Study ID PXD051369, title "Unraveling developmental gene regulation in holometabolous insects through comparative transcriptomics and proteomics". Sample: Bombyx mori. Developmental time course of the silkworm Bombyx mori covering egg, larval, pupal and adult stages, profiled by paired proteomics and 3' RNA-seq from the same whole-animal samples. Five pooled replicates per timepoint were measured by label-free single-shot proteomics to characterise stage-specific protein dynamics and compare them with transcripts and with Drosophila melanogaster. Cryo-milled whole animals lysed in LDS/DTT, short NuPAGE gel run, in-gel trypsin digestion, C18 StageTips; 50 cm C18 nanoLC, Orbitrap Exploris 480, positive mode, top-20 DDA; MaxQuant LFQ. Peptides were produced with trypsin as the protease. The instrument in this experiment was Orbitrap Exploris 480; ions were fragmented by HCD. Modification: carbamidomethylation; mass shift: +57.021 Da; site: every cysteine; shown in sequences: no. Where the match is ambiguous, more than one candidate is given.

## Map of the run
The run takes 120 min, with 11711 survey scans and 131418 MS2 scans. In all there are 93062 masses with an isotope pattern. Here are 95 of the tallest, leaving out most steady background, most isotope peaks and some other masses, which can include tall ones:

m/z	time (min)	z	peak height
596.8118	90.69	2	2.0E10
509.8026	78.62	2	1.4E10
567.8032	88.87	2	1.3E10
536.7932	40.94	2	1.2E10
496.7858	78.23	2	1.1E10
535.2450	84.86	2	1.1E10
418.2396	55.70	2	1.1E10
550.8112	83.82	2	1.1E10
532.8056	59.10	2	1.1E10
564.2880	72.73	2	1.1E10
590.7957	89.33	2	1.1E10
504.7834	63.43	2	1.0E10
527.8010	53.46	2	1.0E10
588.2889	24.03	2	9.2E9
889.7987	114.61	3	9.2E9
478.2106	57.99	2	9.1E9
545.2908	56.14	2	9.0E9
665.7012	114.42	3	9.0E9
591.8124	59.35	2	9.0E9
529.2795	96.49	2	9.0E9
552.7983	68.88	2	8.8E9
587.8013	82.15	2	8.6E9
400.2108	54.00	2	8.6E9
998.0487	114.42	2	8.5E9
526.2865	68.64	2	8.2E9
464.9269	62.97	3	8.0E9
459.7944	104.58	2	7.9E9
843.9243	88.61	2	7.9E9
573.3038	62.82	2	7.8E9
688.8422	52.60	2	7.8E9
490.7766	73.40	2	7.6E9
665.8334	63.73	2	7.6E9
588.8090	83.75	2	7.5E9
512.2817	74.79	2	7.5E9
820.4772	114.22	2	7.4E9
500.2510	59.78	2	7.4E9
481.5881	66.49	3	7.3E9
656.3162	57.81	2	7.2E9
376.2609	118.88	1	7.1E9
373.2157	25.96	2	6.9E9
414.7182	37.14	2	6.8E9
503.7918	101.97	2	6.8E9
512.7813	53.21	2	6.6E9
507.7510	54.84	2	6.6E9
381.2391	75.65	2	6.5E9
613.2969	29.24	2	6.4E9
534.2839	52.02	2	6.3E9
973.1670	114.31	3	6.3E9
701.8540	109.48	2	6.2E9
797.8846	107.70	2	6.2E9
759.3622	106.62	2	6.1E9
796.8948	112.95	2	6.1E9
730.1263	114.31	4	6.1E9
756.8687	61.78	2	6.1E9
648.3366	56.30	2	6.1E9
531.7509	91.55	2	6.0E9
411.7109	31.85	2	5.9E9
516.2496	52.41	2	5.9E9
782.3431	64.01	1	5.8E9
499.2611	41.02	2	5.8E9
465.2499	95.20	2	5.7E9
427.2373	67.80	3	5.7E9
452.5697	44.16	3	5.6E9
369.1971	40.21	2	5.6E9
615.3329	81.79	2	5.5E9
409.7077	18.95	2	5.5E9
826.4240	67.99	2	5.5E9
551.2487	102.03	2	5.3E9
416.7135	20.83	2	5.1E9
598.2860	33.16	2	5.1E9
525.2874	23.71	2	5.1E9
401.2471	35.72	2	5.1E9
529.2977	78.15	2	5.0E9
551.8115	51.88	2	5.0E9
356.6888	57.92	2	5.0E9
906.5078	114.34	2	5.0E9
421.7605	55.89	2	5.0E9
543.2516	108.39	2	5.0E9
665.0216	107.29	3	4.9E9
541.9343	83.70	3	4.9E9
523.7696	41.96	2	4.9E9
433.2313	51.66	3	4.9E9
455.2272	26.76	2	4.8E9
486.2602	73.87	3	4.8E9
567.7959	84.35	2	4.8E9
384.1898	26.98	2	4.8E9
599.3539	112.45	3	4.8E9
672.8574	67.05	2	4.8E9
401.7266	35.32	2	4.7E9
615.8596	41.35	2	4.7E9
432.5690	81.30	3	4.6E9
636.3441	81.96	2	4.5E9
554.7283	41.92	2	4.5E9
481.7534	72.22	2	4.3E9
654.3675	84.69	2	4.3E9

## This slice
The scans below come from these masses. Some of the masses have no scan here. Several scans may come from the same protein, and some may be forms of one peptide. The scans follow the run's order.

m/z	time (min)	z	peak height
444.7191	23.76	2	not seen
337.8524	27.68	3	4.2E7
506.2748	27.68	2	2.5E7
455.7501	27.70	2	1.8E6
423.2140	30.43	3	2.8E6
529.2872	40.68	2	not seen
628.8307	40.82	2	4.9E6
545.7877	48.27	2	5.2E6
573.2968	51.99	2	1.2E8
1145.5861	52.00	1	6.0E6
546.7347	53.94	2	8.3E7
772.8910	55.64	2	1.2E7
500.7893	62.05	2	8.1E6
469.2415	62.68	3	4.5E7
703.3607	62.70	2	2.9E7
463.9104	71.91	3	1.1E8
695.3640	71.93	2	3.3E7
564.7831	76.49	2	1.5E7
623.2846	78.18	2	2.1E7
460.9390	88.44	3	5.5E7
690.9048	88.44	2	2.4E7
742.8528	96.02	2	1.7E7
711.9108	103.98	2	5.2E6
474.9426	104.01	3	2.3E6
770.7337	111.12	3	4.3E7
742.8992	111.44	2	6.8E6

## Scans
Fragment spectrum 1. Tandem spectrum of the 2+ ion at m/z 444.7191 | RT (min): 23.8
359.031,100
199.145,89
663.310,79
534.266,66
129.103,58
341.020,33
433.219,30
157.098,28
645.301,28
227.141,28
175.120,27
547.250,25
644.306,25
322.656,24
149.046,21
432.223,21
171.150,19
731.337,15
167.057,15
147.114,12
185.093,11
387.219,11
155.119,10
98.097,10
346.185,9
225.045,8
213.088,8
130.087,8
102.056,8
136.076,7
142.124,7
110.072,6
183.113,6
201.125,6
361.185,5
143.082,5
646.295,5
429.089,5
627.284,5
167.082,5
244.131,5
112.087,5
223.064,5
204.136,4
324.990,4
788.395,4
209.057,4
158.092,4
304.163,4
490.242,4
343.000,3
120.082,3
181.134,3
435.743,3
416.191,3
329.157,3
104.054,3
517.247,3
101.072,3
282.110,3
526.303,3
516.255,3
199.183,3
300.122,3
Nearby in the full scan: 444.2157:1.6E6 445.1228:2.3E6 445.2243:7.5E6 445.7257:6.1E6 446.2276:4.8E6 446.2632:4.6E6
Sequence: GVSPDAADR isolated at M+1
Confidence: 99%
Fragment ions: 175.12 y1 | 361.19 y3 | 432.22 y4 | 547.25 y5 | 644.31 y6 | 322.66 y6(2+) | 731.34 y7 | 157.10 b2 | 244.13 b3 | 158.09 y1-NH3 | 627.28 y6-NH3 | 129.10 a2 | 282.11 internal-SPD-H2O | 300.12 internal-SPD | 112.09 imm. R-NH3

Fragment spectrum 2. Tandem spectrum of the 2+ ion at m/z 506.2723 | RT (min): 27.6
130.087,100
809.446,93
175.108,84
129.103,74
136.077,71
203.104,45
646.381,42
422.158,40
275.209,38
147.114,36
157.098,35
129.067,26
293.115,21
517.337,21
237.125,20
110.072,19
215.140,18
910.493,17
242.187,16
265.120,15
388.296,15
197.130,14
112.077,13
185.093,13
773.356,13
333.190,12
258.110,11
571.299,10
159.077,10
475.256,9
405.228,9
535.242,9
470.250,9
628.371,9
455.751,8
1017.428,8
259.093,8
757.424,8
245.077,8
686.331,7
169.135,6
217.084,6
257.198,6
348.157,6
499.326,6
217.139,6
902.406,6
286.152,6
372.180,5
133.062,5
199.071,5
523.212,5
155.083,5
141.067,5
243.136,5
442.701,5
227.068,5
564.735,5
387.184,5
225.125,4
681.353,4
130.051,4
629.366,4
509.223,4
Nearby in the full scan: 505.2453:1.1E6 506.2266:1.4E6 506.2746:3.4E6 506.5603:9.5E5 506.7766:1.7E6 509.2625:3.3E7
Sequence: TTYEEIKK
Confidence: 99%
Fragment ions: 147.11 y1 | 275.21 y2 | 388.30 y3 | 517.34 y4 | 646.38 y5 | 809.45 y6 | 405.23 y6(2+) | 910.49 y7 | 455.75 y7(2+) | 203.10 b2 | 129.10 y1-H2O | 130.09 y1-NH3 | 257.20 y2-H2O | 499.33 y4-H2O | 628.37 y5-H2O | 185.09 b2-H2O | 348.16 b3-H2O | 175.11 a2 | 215.14 internal-EI-CO | 225.13 internal-EI-H2O | 237.13 internal-TY-CO | 242.19 internal-IK | 243.14 internal-EI | 259.09 internal-EE | 265.12 internal-TY | 293.12 internal-YE | 372.18 internal-EEI | 422.16 internal-YEE | 535.24 internal-YEEI | 136.08 imm. Y

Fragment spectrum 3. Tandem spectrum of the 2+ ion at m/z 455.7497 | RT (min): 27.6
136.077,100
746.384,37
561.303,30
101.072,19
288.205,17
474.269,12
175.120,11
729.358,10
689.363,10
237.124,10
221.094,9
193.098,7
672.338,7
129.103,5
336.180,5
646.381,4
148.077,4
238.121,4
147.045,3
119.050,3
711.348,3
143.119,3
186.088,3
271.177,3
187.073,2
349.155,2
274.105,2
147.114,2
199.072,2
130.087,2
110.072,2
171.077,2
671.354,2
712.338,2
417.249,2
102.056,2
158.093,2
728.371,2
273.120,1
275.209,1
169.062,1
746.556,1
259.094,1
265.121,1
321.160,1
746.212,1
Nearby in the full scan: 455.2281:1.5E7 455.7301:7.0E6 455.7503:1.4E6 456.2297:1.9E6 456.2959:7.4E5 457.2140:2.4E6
Against scan 2, the neutral mass is about 101.05 Da lighter. The two peak together, so the shorter may have broken off the longer in the ion source. Recurring here: that scan's y1, y2 and y5.
Sequence: TYEEIKK
Confidence: 75%
Fragment ions: 147.11 y1 | 275.21 y2 | 646.38 y5 | 265.12 b2 | 129.10 y1-H2O | 130.09 y1-NH3 | 746.38 b6-H2O | 237.12 a2 | 259.09 internal-EE | 102.06 imm. E | 136.08 imm. Y

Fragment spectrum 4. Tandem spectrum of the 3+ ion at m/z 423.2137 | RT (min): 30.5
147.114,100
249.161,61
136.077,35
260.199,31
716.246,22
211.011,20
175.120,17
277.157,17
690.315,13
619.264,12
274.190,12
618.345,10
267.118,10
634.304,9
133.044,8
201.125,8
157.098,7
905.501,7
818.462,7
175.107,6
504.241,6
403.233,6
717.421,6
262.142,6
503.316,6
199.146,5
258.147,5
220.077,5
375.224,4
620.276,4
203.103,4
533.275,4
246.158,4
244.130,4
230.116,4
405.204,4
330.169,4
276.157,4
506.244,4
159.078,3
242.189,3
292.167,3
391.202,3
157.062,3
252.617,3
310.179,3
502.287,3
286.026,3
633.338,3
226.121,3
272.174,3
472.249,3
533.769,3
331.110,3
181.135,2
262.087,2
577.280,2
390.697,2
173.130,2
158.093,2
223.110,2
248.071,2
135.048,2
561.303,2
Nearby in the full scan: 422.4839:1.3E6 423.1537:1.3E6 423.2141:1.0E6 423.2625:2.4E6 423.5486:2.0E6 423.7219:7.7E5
Sequence: TTCSTVDKLDK
Confidence: 99%
Fragment ions: 147.11 y1 | 262.14 y2 | 375.22 y3 | 503.32 y4 | 618.35 y5 | 717.42 y6 | 818.46 y7 | 905.50 y8 | 533.28 y9(2+) | 203.10 b2 | 244.13 y2-H2O | 175.11 a2 | 133.04 imm. C(cam)

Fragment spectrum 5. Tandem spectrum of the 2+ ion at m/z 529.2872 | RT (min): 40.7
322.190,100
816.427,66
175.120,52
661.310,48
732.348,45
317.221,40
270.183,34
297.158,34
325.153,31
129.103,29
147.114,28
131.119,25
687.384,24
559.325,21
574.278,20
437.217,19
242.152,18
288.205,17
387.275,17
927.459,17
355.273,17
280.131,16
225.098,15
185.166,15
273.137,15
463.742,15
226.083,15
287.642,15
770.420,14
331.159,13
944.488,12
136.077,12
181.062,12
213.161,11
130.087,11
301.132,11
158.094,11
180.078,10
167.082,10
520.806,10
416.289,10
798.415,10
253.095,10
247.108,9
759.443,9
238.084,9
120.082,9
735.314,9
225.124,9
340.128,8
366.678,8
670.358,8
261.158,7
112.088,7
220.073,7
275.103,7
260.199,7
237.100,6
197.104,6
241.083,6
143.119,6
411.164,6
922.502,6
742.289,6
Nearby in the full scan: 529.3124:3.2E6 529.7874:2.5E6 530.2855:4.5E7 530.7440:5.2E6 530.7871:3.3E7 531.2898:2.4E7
Sequence: IQEQGDLVR
Confidence: 99%
Fragment ions: 175.12 y1 | 387.28 y3 | 559.33 y5 | 687.38 y6 | 816.43 y7 | 944.49 y8 | 242.15 b2 | 158.09 y1-NH3 | 670.36 y6-NH3 | 798.42 y7-H2O | 927.46 y8-NH3 | 463.74 y8-H2O(2+) | 225.12 b2-NH3 | 112.09 imm. R-NH3

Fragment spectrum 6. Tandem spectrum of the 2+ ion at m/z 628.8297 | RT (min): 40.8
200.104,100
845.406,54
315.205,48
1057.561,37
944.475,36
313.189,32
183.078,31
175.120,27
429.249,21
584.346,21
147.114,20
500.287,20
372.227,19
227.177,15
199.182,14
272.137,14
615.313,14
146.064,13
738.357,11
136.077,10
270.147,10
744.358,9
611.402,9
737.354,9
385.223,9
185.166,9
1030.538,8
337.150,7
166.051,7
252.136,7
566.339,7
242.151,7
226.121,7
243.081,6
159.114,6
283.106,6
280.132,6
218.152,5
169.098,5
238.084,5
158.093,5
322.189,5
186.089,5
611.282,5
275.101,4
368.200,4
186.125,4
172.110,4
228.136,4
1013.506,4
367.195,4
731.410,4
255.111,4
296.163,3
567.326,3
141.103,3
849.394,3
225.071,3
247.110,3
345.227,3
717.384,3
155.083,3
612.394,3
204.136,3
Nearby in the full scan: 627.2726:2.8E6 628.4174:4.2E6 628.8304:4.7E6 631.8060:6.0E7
Sequence: AQLVTEDAGPQK
Confidence: 99%
Fragment ions: 147.11 y1 | 372.23 y3 | 429.25 y4 | 500.29 y5 | 615.31 y6 | 744.36 y7 | 845.41 y8 | 944.48 y9 | 1057.56 y10 | 200.10 b2 | 313.19 b3 | 183.08 b2-NH3 | 296.16 b3-NH3 | 172.11 a2 | 155.08 internal-GP | 226.12 internal-PQ | 242.15 internal-QL

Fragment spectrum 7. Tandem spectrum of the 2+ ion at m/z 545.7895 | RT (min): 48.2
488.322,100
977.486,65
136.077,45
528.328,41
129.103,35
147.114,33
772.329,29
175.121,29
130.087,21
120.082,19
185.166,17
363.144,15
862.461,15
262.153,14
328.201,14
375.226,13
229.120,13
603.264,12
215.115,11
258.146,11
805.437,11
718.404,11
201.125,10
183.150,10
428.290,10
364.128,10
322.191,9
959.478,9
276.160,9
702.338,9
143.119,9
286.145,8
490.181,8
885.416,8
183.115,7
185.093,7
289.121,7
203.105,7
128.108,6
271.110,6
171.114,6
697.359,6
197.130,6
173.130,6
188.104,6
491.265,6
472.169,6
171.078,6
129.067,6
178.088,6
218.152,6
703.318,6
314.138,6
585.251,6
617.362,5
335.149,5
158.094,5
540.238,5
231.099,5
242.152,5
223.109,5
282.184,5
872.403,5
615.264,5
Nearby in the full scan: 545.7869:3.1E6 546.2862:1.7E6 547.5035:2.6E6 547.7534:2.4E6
Sequence: LN[Deamidated]GSTELVEK
Confidence: 99%
Fragment ions: 147.11 y1 | 276.16 y2 | 375.23 y3 | 617.36 y5 | 718.40 y6 | 805.44 y7 | 862.46 y8 | 977.49 y9 | 229.12 b2 | 286.15 b3 | 603.26 b6 | 129.10 y1-H2O | 130.09 y1-NH3 | 959.48 y9-H2O | 585.25 b6-H2O | 201.13 a2 | 258.15 a3

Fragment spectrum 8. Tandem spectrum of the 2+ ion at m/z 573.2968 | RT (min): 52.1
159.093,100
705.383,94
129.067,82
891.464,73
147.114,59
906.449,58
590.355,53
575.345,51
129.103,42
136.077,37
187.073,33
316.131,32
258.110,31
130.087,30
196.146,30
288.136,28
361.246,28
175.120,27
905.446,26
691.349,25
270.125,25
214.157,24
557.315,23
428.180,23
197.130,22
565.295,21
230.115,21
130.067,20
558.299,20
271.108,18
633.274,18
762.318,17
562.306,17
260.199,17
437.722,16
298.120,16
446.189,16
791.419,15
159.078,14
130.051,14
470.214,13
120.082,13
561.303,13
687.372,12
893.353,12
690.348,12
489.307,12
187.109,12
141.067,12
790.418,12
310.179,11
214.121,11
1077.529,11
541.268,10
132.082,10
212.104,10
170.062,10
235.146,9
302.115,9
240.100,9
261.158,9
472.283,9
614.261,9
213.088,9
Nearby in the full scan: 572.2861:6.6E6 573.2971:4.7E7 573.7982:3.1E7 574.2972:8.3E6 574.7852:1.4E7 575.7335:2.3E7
Sequence: QIDVETVGER
Confidence: 90%
Fragment ions: 175.12 y1 | 561.30 y5 | 690.35 y6 | 214.16 a2

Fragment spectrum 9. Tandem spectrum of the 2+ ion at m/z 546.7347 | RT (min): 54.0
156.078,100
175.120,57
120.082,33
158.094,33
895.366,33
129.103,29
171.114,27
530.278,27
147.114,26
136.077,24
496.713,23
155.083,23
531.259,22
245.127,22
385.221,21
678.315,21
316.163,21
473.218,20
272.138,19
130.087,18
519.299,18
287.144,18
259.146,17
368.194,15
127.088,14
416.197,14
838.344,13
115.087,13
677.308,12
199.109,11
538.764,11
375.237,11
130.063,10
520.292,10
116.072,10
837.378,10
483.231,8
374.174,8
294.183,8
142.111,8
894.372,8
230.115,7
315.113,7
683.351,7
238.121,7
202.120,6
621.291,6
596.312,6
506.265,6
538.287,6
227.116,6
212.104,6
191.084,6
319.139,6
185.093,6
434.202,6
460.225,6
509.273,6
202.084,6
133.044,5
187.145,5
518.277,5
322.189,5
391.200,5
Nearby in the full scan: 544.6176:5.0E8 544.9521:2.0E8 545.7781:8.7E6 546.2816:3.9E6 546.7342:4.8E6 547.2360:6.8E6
Sequence: TPGCGFGPYH
Confidence: 99%
Fragment ions: 156.08 y1 | 319.14 y2 | 416.20 y3 | 473.22 y4 | 677.31 y6 | 199.11 b2 | 238.12 b3-H2O | 171.11 a2 | 315.11 internal-PGC | 120.08 imm. F | 133.04 imm. C(cam) | 136.08 imm. Y

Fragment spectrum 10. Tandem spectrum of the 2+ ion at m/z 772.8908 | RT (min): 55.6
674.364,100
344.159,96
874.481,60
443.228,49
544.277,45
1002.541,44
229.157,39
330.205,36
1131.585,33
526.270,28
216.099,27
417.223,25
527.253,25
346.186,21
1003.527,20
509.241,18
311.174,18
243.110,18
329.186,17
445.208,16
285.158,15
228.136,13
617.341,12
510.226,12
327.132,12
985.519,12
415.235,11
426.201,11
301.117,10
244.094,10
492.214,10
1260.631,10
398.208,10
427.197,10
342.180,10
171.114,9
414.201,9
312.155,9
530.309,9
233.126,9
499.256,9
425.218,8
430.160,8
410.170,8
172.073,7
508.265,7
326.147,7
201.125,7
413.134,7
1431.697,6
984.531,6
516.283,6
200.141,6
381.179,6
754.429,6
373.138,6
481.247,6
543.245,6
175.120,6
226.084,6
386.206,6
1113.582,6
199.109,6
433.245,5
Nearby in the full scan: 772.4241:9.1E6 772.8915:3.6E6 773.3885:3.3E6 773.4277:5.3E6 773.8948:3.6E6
Sequence: IGNEEQTVGSIAGGGR
Confidence: 99%
Fragment ions: 175.12 y1 | 346.19 y4 | 417.22 y5 | 530.31 y6 | 617.34 y7 | 674.36 y8 | 874.48 y10 | 1002.54 y11 | 1131.59 y12 | 1260.63 y13 | 1431.70 y15 | 171.11 b2 | 285.16 b3 | 414.20 b4 | 543.25 b5 | 984.53 y11-H2O | 985.52 y11-NH3 | 1113.58 y12-H2O | 386.21 a4 | 172.07 internal-GGG | 243.11 internal-AGGG | 301.12 internal-GNE | 311.17 internal-QTV-H2O | 329.19 internal-QTV | 373.14 internal-NEE | 430.16 internal-GNEE

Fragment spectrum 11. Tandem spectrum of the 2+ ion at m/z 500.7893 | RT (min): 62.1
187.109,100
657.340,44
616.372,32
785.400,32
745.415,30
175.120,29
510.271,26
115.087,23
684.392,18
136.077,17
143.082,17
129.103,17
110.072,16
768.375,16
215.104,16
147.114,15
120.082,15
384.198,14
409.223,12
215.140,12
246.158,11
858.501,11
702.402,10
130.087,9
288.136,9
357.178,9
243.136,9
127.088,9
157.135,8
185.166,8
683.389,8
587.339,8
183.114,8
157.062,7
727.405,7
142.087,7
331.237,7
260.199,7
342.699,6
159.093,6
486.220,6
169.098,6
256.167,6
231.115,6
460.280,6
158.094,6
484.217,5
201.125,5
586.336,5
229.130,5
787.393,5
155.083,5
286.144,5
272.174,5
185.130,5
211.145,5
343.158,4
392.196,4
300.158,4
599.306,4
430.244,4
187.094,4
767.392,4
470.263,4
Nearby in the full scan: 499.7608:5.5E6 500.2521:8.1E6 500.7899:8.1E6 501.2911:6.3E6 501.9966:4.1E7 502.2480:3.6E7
Sequence: AALEGVEAIK
Confidence: 99%
Fragment ions: 147.11 y1 | 260.20 y2 | 331.24 y3 | 460.28 y4 | 616.37 y6 | 745.42 y7 | 858.50 y8 | 143.08 b2 | 256.17 b3 | 129.10 y1-H2O | 130.09 y1-NH3 | 727.41 y7-H2O | 115.09 a2 | 286.14 internal-EGV | 300.16 internal-LEG | 357.18 internal-GVEA
Probable co-eluting peptide: DVQFTYAR (2+), giving 175.12 y1 | 215.10 b2 | 246.16 y2 | 409.22 y3 | 510.27 y4 | 657.34 y5 | 785.40 y6

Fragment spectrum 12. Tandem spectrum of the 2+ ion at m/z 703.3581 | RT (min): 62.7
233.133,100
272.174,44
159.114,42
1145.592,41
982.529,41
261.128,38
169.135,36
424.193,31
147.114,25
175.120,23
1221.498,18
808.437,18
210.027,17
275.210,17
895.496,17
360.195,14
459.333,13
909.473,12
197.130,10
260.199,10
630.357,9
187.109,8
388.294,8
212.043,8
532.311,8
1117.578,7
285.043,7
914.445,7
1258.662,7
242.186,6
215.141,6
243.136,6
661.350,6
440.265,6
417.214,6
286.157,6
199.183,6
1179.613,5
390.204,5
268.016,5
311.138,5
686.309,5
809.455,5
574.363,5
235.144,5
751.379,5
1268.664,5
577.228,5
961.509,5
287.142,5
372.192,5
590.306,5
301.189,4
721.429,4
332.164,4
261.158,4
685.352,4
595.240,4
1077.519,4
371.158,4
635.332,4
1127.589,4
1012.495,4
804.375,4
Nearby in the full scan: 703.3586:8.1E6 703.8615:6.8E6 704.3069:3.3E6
Sequence: M[Oxidation]LYSSSFDALKK
Confidence: 99%
Fragment ions: 147.11 y1 | 275.21 y2 | 388.29 y3 | 459.33 y4 | 574.36 y5 | 721.43 y6 | 895.50 y8 | 982.53 y9 | 1145.59 y10 | 261.13 b2 | 424.19 b3 | 1127.59 y10-H2O | 197.13 b2-CH4SO | 360.20 b3-CH4SO | 233.13 a2 | 242.19 internal-LK

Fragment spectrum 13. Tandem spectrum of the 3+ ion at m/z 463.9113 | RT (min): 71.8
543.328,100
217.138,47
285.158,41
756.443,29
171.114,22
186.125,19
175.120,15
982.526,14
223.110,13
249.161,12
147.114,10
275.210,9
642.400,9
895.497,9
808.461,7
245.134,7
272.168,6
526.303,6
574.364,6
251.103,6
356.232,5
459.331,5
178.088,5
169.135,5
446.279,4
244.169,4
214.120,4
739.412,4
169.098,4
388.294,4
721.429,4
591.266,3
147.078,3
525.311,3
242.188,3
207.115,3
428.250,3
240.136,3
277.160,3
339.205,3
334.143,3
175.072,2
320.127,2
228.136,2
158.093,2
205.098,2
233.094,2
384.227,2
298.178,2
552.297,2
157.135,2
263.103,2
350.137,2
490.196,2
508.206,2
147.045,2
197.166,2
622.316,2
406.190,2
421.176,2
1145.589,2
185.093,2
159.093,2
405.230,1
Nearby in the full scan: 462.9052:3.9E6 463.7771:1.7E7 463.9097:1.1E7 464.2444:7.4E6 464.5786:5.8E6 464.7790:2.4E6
Compared with scan 12, the neutral mass is about 15.99 Da lighter. Shared peaks include that scan's y2, y3, y4, y5, y6, y8, y9 and y10. Moved by the same mass: that scan's b2 to 245.13.
Sequence: MLYSSSFDALKK
Confidence: 99%
Fragment ions: 147.11 y1 | 275.21 y2 | 388.29 y3 | 459.33 y4 | 574.36 y5 | 721.43 y6 | 808.46 y7 | 895.50 y8 | 982.53 y9 | 1145.59 y10 | 245.13 b2 | 622.32 b11(2+) | 217.14 a2 | 334.14 internal-FDA | 350.14 internal-SFD | 421.18 internal-SFDA | 428.25 internal-DALK

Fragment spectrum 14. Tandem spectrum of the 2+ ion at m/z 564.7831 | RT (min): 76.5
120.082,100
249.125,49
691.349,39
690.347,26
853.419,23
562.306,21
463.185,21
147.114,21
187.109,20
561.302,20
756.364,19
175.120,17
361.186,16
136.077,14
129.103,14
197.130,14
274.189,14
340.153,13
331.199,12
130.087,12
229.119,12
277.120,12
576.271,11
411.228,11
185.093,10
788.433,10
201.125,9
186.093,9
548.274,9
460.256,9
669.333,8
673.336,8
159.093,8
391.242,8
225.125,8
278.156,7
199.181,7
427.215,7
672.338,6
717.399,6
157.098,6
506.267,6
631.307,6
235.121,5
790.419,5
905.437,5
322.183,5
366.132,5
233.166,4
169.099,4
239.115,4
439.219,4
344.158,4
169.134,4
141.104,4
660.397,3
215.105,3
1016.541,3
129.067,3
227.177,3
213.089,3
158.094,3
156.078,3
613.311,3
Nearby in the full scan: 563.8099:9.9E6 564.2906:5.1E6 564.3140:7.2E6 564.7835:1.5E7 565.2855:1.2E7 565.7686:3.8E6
Compared with scan 8, the neutral mass is about 17.03 Da lighter. Shared peaks include that scan's y1, y5 and y6.
Sequence: [Gln->pyro-Glu]-QIDVETVGER
Confidence: 99%
Fragment ions: 175.12 y1 | 361.19 y3 | 460.26 y4 | 561.30 y5 | 690.35 y6 | 225.13 b2 | 340.15 b3 | 439.22 b4 | 158.09 y1-NH3 | 344.16 y3-NH3 | 672.34 y6-H2O | 197.13 a2 | 411.23 a4

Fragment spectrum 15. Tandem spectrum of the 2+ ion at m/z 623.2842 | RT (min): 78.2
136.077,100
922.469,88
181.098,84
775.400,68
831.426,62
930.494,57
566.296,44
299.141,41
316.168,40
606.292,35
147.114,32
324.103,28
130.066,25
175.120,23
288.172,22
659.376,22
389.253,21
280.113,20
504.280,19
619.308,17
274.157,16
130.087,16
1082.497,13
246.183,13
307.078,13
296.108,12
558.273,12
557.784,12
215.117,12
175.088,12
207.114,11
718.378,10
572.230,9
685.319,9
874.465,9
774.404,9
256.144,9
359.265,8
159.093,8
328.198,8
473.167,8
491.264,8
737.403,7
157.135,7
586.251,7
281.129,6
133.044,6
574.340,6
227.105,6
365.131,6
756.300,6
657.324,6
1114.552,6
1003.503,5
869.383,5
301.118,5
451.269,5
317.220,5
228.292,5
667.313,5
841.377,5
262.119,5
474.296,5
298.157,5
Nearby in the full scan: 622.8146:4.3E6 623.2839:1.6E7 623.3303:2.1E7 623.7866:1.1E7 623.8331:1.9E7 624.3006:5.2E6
Sequence: YCFGVDDTLR
Confidence: 99%
Fragment ions: 175.12 y1 | 389.25 y3 | 504.28 y4 | 619.31 y5 | 718.38 y6 | 775.40 y7 | 922.47 y8 | 1082.50 y9 | 324.10 b2 | 296.11 a2 | 365.13 internal-CFG | 133.04 imm. C(cam) | 136.08 imm. Y

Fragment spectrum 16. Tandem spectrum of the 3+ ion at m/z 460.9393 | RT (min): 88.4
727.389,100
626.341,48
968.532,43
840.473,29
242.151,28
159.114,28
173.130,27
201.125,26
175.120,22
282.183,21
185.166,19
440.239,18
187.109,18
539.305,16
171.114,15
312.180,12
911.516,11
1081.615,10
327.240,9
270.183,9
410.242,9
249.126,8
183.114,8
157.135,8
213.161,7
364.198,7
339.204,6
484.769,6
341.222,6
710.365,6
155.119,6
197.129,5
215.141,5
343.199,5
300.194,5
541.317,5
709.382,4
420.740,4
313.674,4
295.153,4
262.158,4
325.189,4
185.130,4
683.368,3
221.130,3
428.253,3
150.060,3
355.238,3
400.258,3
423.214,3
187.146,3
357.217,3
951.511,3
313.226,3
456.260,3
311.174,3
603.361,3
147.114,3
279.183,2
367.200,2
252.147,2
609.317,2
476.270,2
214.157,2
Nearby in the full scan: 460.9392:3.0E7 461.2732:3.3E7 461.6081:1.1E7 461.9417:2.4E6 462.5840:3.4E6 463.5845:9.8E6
Sequence: LSVLGAITSVQHR
Confidence: 99%
Fragment ions: 175.12 y1 | 312.18 y2 | 440.24 y3 | 539.31 y4 | 626.34 y5 | 313.67 y5(2+) | 727.39 y6 | 364.20 y6(2+) | 840.47 y7 | 420.74 y7(2+) | 911.52 y8 | 456.26 y8(2+) | 968.53 y9 | 484.77 y9(2+) | 1081.62 y10 | 541.32 y10(2+) | 201.13 b2 | 300.19 b3 | 295.15 y2-NH3 | 423.21 y3-NH3 | 609.32 y5-NH3 | 709.38 y6-H2O | 710.37 y6-NH3 | 951.51 y9-NH3 | 183.11 b2-H2O | 282.18 b3-H2O | 173.13 a2 | 157.14 internal-AI-CO | 159.11 internal-SV-CO | 171.11 internal-LG | 185.13 internal-AI | 185.17 internal-VL-CO | 187.11 internal-SV | 187.15 internal-IT-CO | 197.13 internal-IT-H2O | 213.16 internal-VL | 215.14 internal-IT | 242.15 internal-LGA | 270.18 internal-VLG | 341.22 internal-VLGA | 343.20 internal-GAIT | 355.24 internal-LGAI | 357.22 internal-SVLG

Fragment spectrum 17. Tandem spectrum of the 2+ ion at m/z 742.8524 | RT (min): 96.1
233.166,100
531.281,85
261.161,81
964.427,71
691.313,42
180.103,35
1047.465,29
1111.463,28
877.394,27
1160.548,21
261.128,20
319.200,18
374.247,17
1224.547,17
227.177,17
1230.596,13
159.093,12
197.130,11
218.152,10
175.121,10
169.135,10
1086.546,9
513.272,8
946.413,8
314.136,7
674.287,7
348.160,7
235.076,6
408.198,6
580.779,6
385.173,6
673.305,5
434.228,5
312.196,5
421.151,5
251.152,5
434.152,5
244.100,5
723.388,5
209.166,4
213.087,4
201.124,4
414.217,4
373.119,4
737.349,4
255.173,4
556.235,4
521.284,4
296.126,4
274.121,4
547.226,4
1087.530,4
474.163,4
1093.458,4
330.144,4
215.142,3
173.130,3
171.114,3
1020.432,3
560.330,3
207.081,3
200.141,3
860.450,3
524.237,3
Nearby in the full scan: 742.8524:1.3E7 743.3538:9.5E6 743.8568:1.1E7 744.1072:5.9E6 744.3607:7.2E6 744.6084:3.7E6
Sequence: LFLM[Oxidation]SWCPDTAK
Confidence: 99%
Fragment ions: 218.15 y2 | 319.20 y3 | 434.23 y4 | 531.28 y5 | 691.31 y6 | 877.39 y7 | 964.43 y8 | 1111.46 y9 | 556.24 y9(2+) | 1224.55 y10 | 261.16 b2 | 374.25 b3 | 521.28 b4 | 200.14 y2-H2O | 201.12 y2-NH3 | 513.27 y5-H2O | 673.31 y6-H2O | 674.29 y6-NH3 | 946.41 y8-H2O | 1047.47 y9-CH4SO | 1093.46 y9-H2O | 524.24 y9-CH4SO(2+) | 547.23 y9-H2O(2+) | 1160.55 y10-CH4SO | 233.17 a2 | 207.08 internal-M[Oxidation]S-CO | 213.09 internal-PD | 235.08 internal-M[Oxidation]S | 261.13 internal-LM[Oxidation] | 274.12 internal-SW | 296.13 internal-PDT-H2O | 314.14 internal-PDT | 348.16 internal-LM[Oxidation]S | 373.12 internal-CPD | 385.17 internal-PDTA | 408.20 internal-FLM[Oxidation] | 434.15 internal-SWC | 159.09 imm. W

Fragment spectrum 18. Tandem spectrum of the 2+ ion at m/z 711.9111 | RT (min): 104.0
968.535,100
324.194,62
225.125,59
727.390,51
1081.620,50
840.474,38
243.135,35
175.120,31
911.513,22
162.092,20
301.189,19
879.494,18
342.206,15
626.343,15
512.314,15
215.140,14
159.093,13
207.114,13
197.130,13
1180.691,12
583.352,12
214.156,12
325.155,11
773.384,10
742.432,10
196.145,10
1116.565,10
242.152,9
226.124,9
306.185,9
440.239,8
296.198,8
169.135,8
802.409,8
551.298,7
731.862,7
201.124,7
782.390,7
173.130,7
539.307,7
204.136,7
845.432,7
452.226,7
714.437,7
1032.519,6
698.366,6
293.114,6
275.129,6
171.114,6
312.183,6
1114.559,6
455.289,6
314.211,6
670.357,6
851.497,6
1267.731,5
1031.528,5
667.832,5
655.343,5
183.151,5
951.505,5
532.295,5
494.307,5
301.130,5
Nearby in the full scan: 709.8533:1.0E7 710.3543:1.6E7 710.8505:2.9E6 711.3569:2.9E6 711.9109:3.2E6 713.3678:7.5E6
Relative to scan 16, the neutral mass is about 42.01 Da heavier. Shared peaks include that scan's y3, y4, y5, y6, y7, y8, y9 and y10. Shifted by that mass: that scan's b2 to 243.14, b3 to 342.21.
Sequence: [Acetyl]-LSVLGAITSVQHR
Confidence: 85%
Fragment ions: 175.12 y1 | 312.18 y2 | 440.24 y3 | 539.31 y4 | 626.34 y5 | 727.39 y6 | 840.47 y7 | 911.51 y8 | 968.54 y9 | 1081.62 y10 | 1180.69 y11 | 1267.73 y12 | 243.14 b2 | 342.21 b3 | 455.29 b4 | 512.31 b5 | 583.35 b6 | 951.51 y9-NH3 | 225.13 b2-H2O | 324.19 b3-H2O | 494.31 b5-H2O | 215.14 a2 | 314.21 a3 | 171.11 internal-LG | 242.15 internal-LGA | 452.23 internal-SVQH

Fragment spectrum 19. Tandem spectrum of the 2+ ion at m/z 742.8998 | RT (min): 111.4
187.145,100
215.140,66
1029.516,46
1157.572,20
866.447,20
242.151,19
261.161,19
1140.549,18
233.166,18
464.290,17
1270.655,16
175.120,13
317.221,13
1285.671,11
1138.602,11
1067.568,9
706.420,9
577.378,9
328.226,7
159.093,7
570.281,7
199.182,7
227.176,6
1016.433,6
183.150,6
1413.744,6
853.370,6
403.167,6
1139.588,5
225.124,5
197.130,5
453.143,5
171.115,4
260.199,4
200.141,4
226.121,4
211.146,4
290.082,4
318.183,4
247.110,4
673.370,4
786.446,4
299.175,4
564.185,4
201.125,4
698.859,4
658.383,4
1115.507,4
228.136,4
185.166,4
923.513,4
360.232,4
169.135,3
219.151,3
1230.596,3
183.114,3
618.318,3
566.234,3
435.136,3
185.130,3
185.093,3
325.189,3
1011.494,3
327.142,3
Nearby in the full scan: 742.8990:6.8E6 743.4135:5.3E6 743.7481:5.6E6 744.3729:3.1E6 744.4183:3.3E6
Sequence: TLLQYCELFGIK
Confidence: 99%
Fragment ions: 260.20 y2 | 317.22 y3 | 464.29 y4 | 577.38 y5 | 706.42 y6 | 866.45 y7 | 1029.52 y8 | 1157.57 y9 | 1270.66 y10 | 215.14 b2 | 328.23 b3 | 1140.55 y9-NH3 | 570.28 y9-H2O(2+) | 197.13 b2-H2O | 187.15 a2 | 171.12 internal-GI | 199.18 internal-LL-CO | 227.18 internal-LL | 233.17 internal-LF-CO | 242.15 internal-LQ | 261.16 internal-LF | 290.08 internal-CE | 318.18 internal-LFG | 403.17 internal-CEL | 566.23 internal-YCEL

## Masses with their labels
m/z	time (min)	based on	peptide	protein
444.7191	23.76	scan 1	GVSPDAADR isolated at M+1	histidine--tRNA ligase (A0A8R2M283)
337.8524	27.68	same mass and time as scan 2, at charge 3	TTYEEIKK	Actin-depolymerizing factor 1 (Q1HPP5)
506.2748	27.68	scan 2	TTYEEIKK	Actin-depolymerizing factor 1 (Q1HPP5)
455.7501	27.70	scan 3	TYEEIKK (uncertain)	Actin-depolymerizing factor 1 (Q1HPP5), if the peptide is right
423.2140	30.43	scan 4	TTCSTVDKLDK	histidine--tRNA ligase (A0A8R2M283)
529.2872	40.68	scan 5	IQEQGDLVR	histidine--tRNA ligase (A0A8R2M283)
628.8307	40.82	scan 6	AQLVTEDAGPQK	histidine--tRNA ligase (A0A8R2M283)
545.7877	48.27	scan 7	LN[Deamidated]GSTELVEK	histidine--tRNA ligase (A0A8R2M283)
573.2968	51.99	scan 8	QIDVETVGER	Actin-depolymerizing factor 1 (Q1HPP5)
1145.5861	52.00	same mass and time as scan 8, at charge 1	QIDVETVGER	Actin-depolymerizing factor 1 (Q1HPP5)
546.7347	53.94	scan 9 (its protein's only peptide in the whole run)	TPGCGFGPYH	BmCho-98 (rests on one peptide)
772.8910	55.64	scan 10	IGNEEQTVGSIAGGGR	histidine--tRNA ligase (A0A8R2M283)
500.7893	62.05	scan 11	AALEGVEAIK	histidine--tRNA ligase (A0A8R2M283)
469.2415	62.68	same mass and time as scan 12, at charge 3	M[Oxidation]LYSSSFDALKK	Actin-depolymerizing factor 1 (Q1HPP5)
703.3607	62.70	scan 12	M[Oxidation]LYSSSFDALKK	Actin-depolymerizing factor 1 (Q1HPP5)
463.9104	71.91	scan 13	MLYSSSFDALKK	Actin-depolymerizing factor 1 (Q1HPP5)
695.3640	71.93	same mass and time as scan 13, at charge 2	MLYSSSFDALKK	Actin-depolymerizing factor 1 (Q1HPP5)
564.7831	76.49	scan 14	[Gln->pyro-Glu]-QIDVETVGER	Actin-depolymerizing factor 1 (Q1HPP5)
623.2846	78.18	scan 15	YCFGVDDTLR	Eukaryotic peptide chain release factor subunit 1 (Q2F5R7)
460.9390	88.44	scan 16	LSVLGAITSVQHR	Eukaryotic peptide chain release factor subunit 1 (Q2F5R7)
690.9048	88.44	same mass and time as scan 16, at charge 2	LSVLGAITSVQHR	Eukaryotic peptide chain release factor subunit 1 (Q2F5R7)
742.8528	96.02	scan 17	LFLM[Oxidation]SWCPDTAK	Actin-depolymerizing factor 1 (Q1HPP5)
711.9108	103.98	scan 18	[Acetyl]-LSVLGAITSVQHR	Eukaryotic peptide chain release factor subunit 1 (Q2F5R7)
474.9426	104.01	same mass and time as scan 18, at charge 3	[Acetyl]-LSVLGAITSVQHR	Eukaryotic peptide chain release factor subunit 1 (Q2F5R7)
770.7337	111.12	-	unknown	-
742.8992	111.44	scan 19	TLLQYCELFGIK	histidine--tRNA ligase (A0A8R2M283)

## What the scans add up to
- Scans 1, 4, 5, 6, 7, 10, 11 and 19: 8 peptides of histidine--tRNA ligase (A0A8R2M283). These scans cover residues 12-20, 132-143, 323-333, 348-356, 363-372, 384-405 and 436-451 of its 603 residues.
- Scans 2, 8, 12, 13, 14 and 17: 4 peptides of Actin-depolymerizing factor 1 (100101180, Q1HPP5). These scans cover residues 13-20, 36-45, 89-100 and 105-116 of its 148 residues. Scan 3 may belong here too.
- Scans 15, 16 and 18: 2 peptides of Eukaryotic peptide chain release factor subunit 1 (692937, Q2F5R7). These scans cover residues 68-80 and 300-309 of its 437 residues.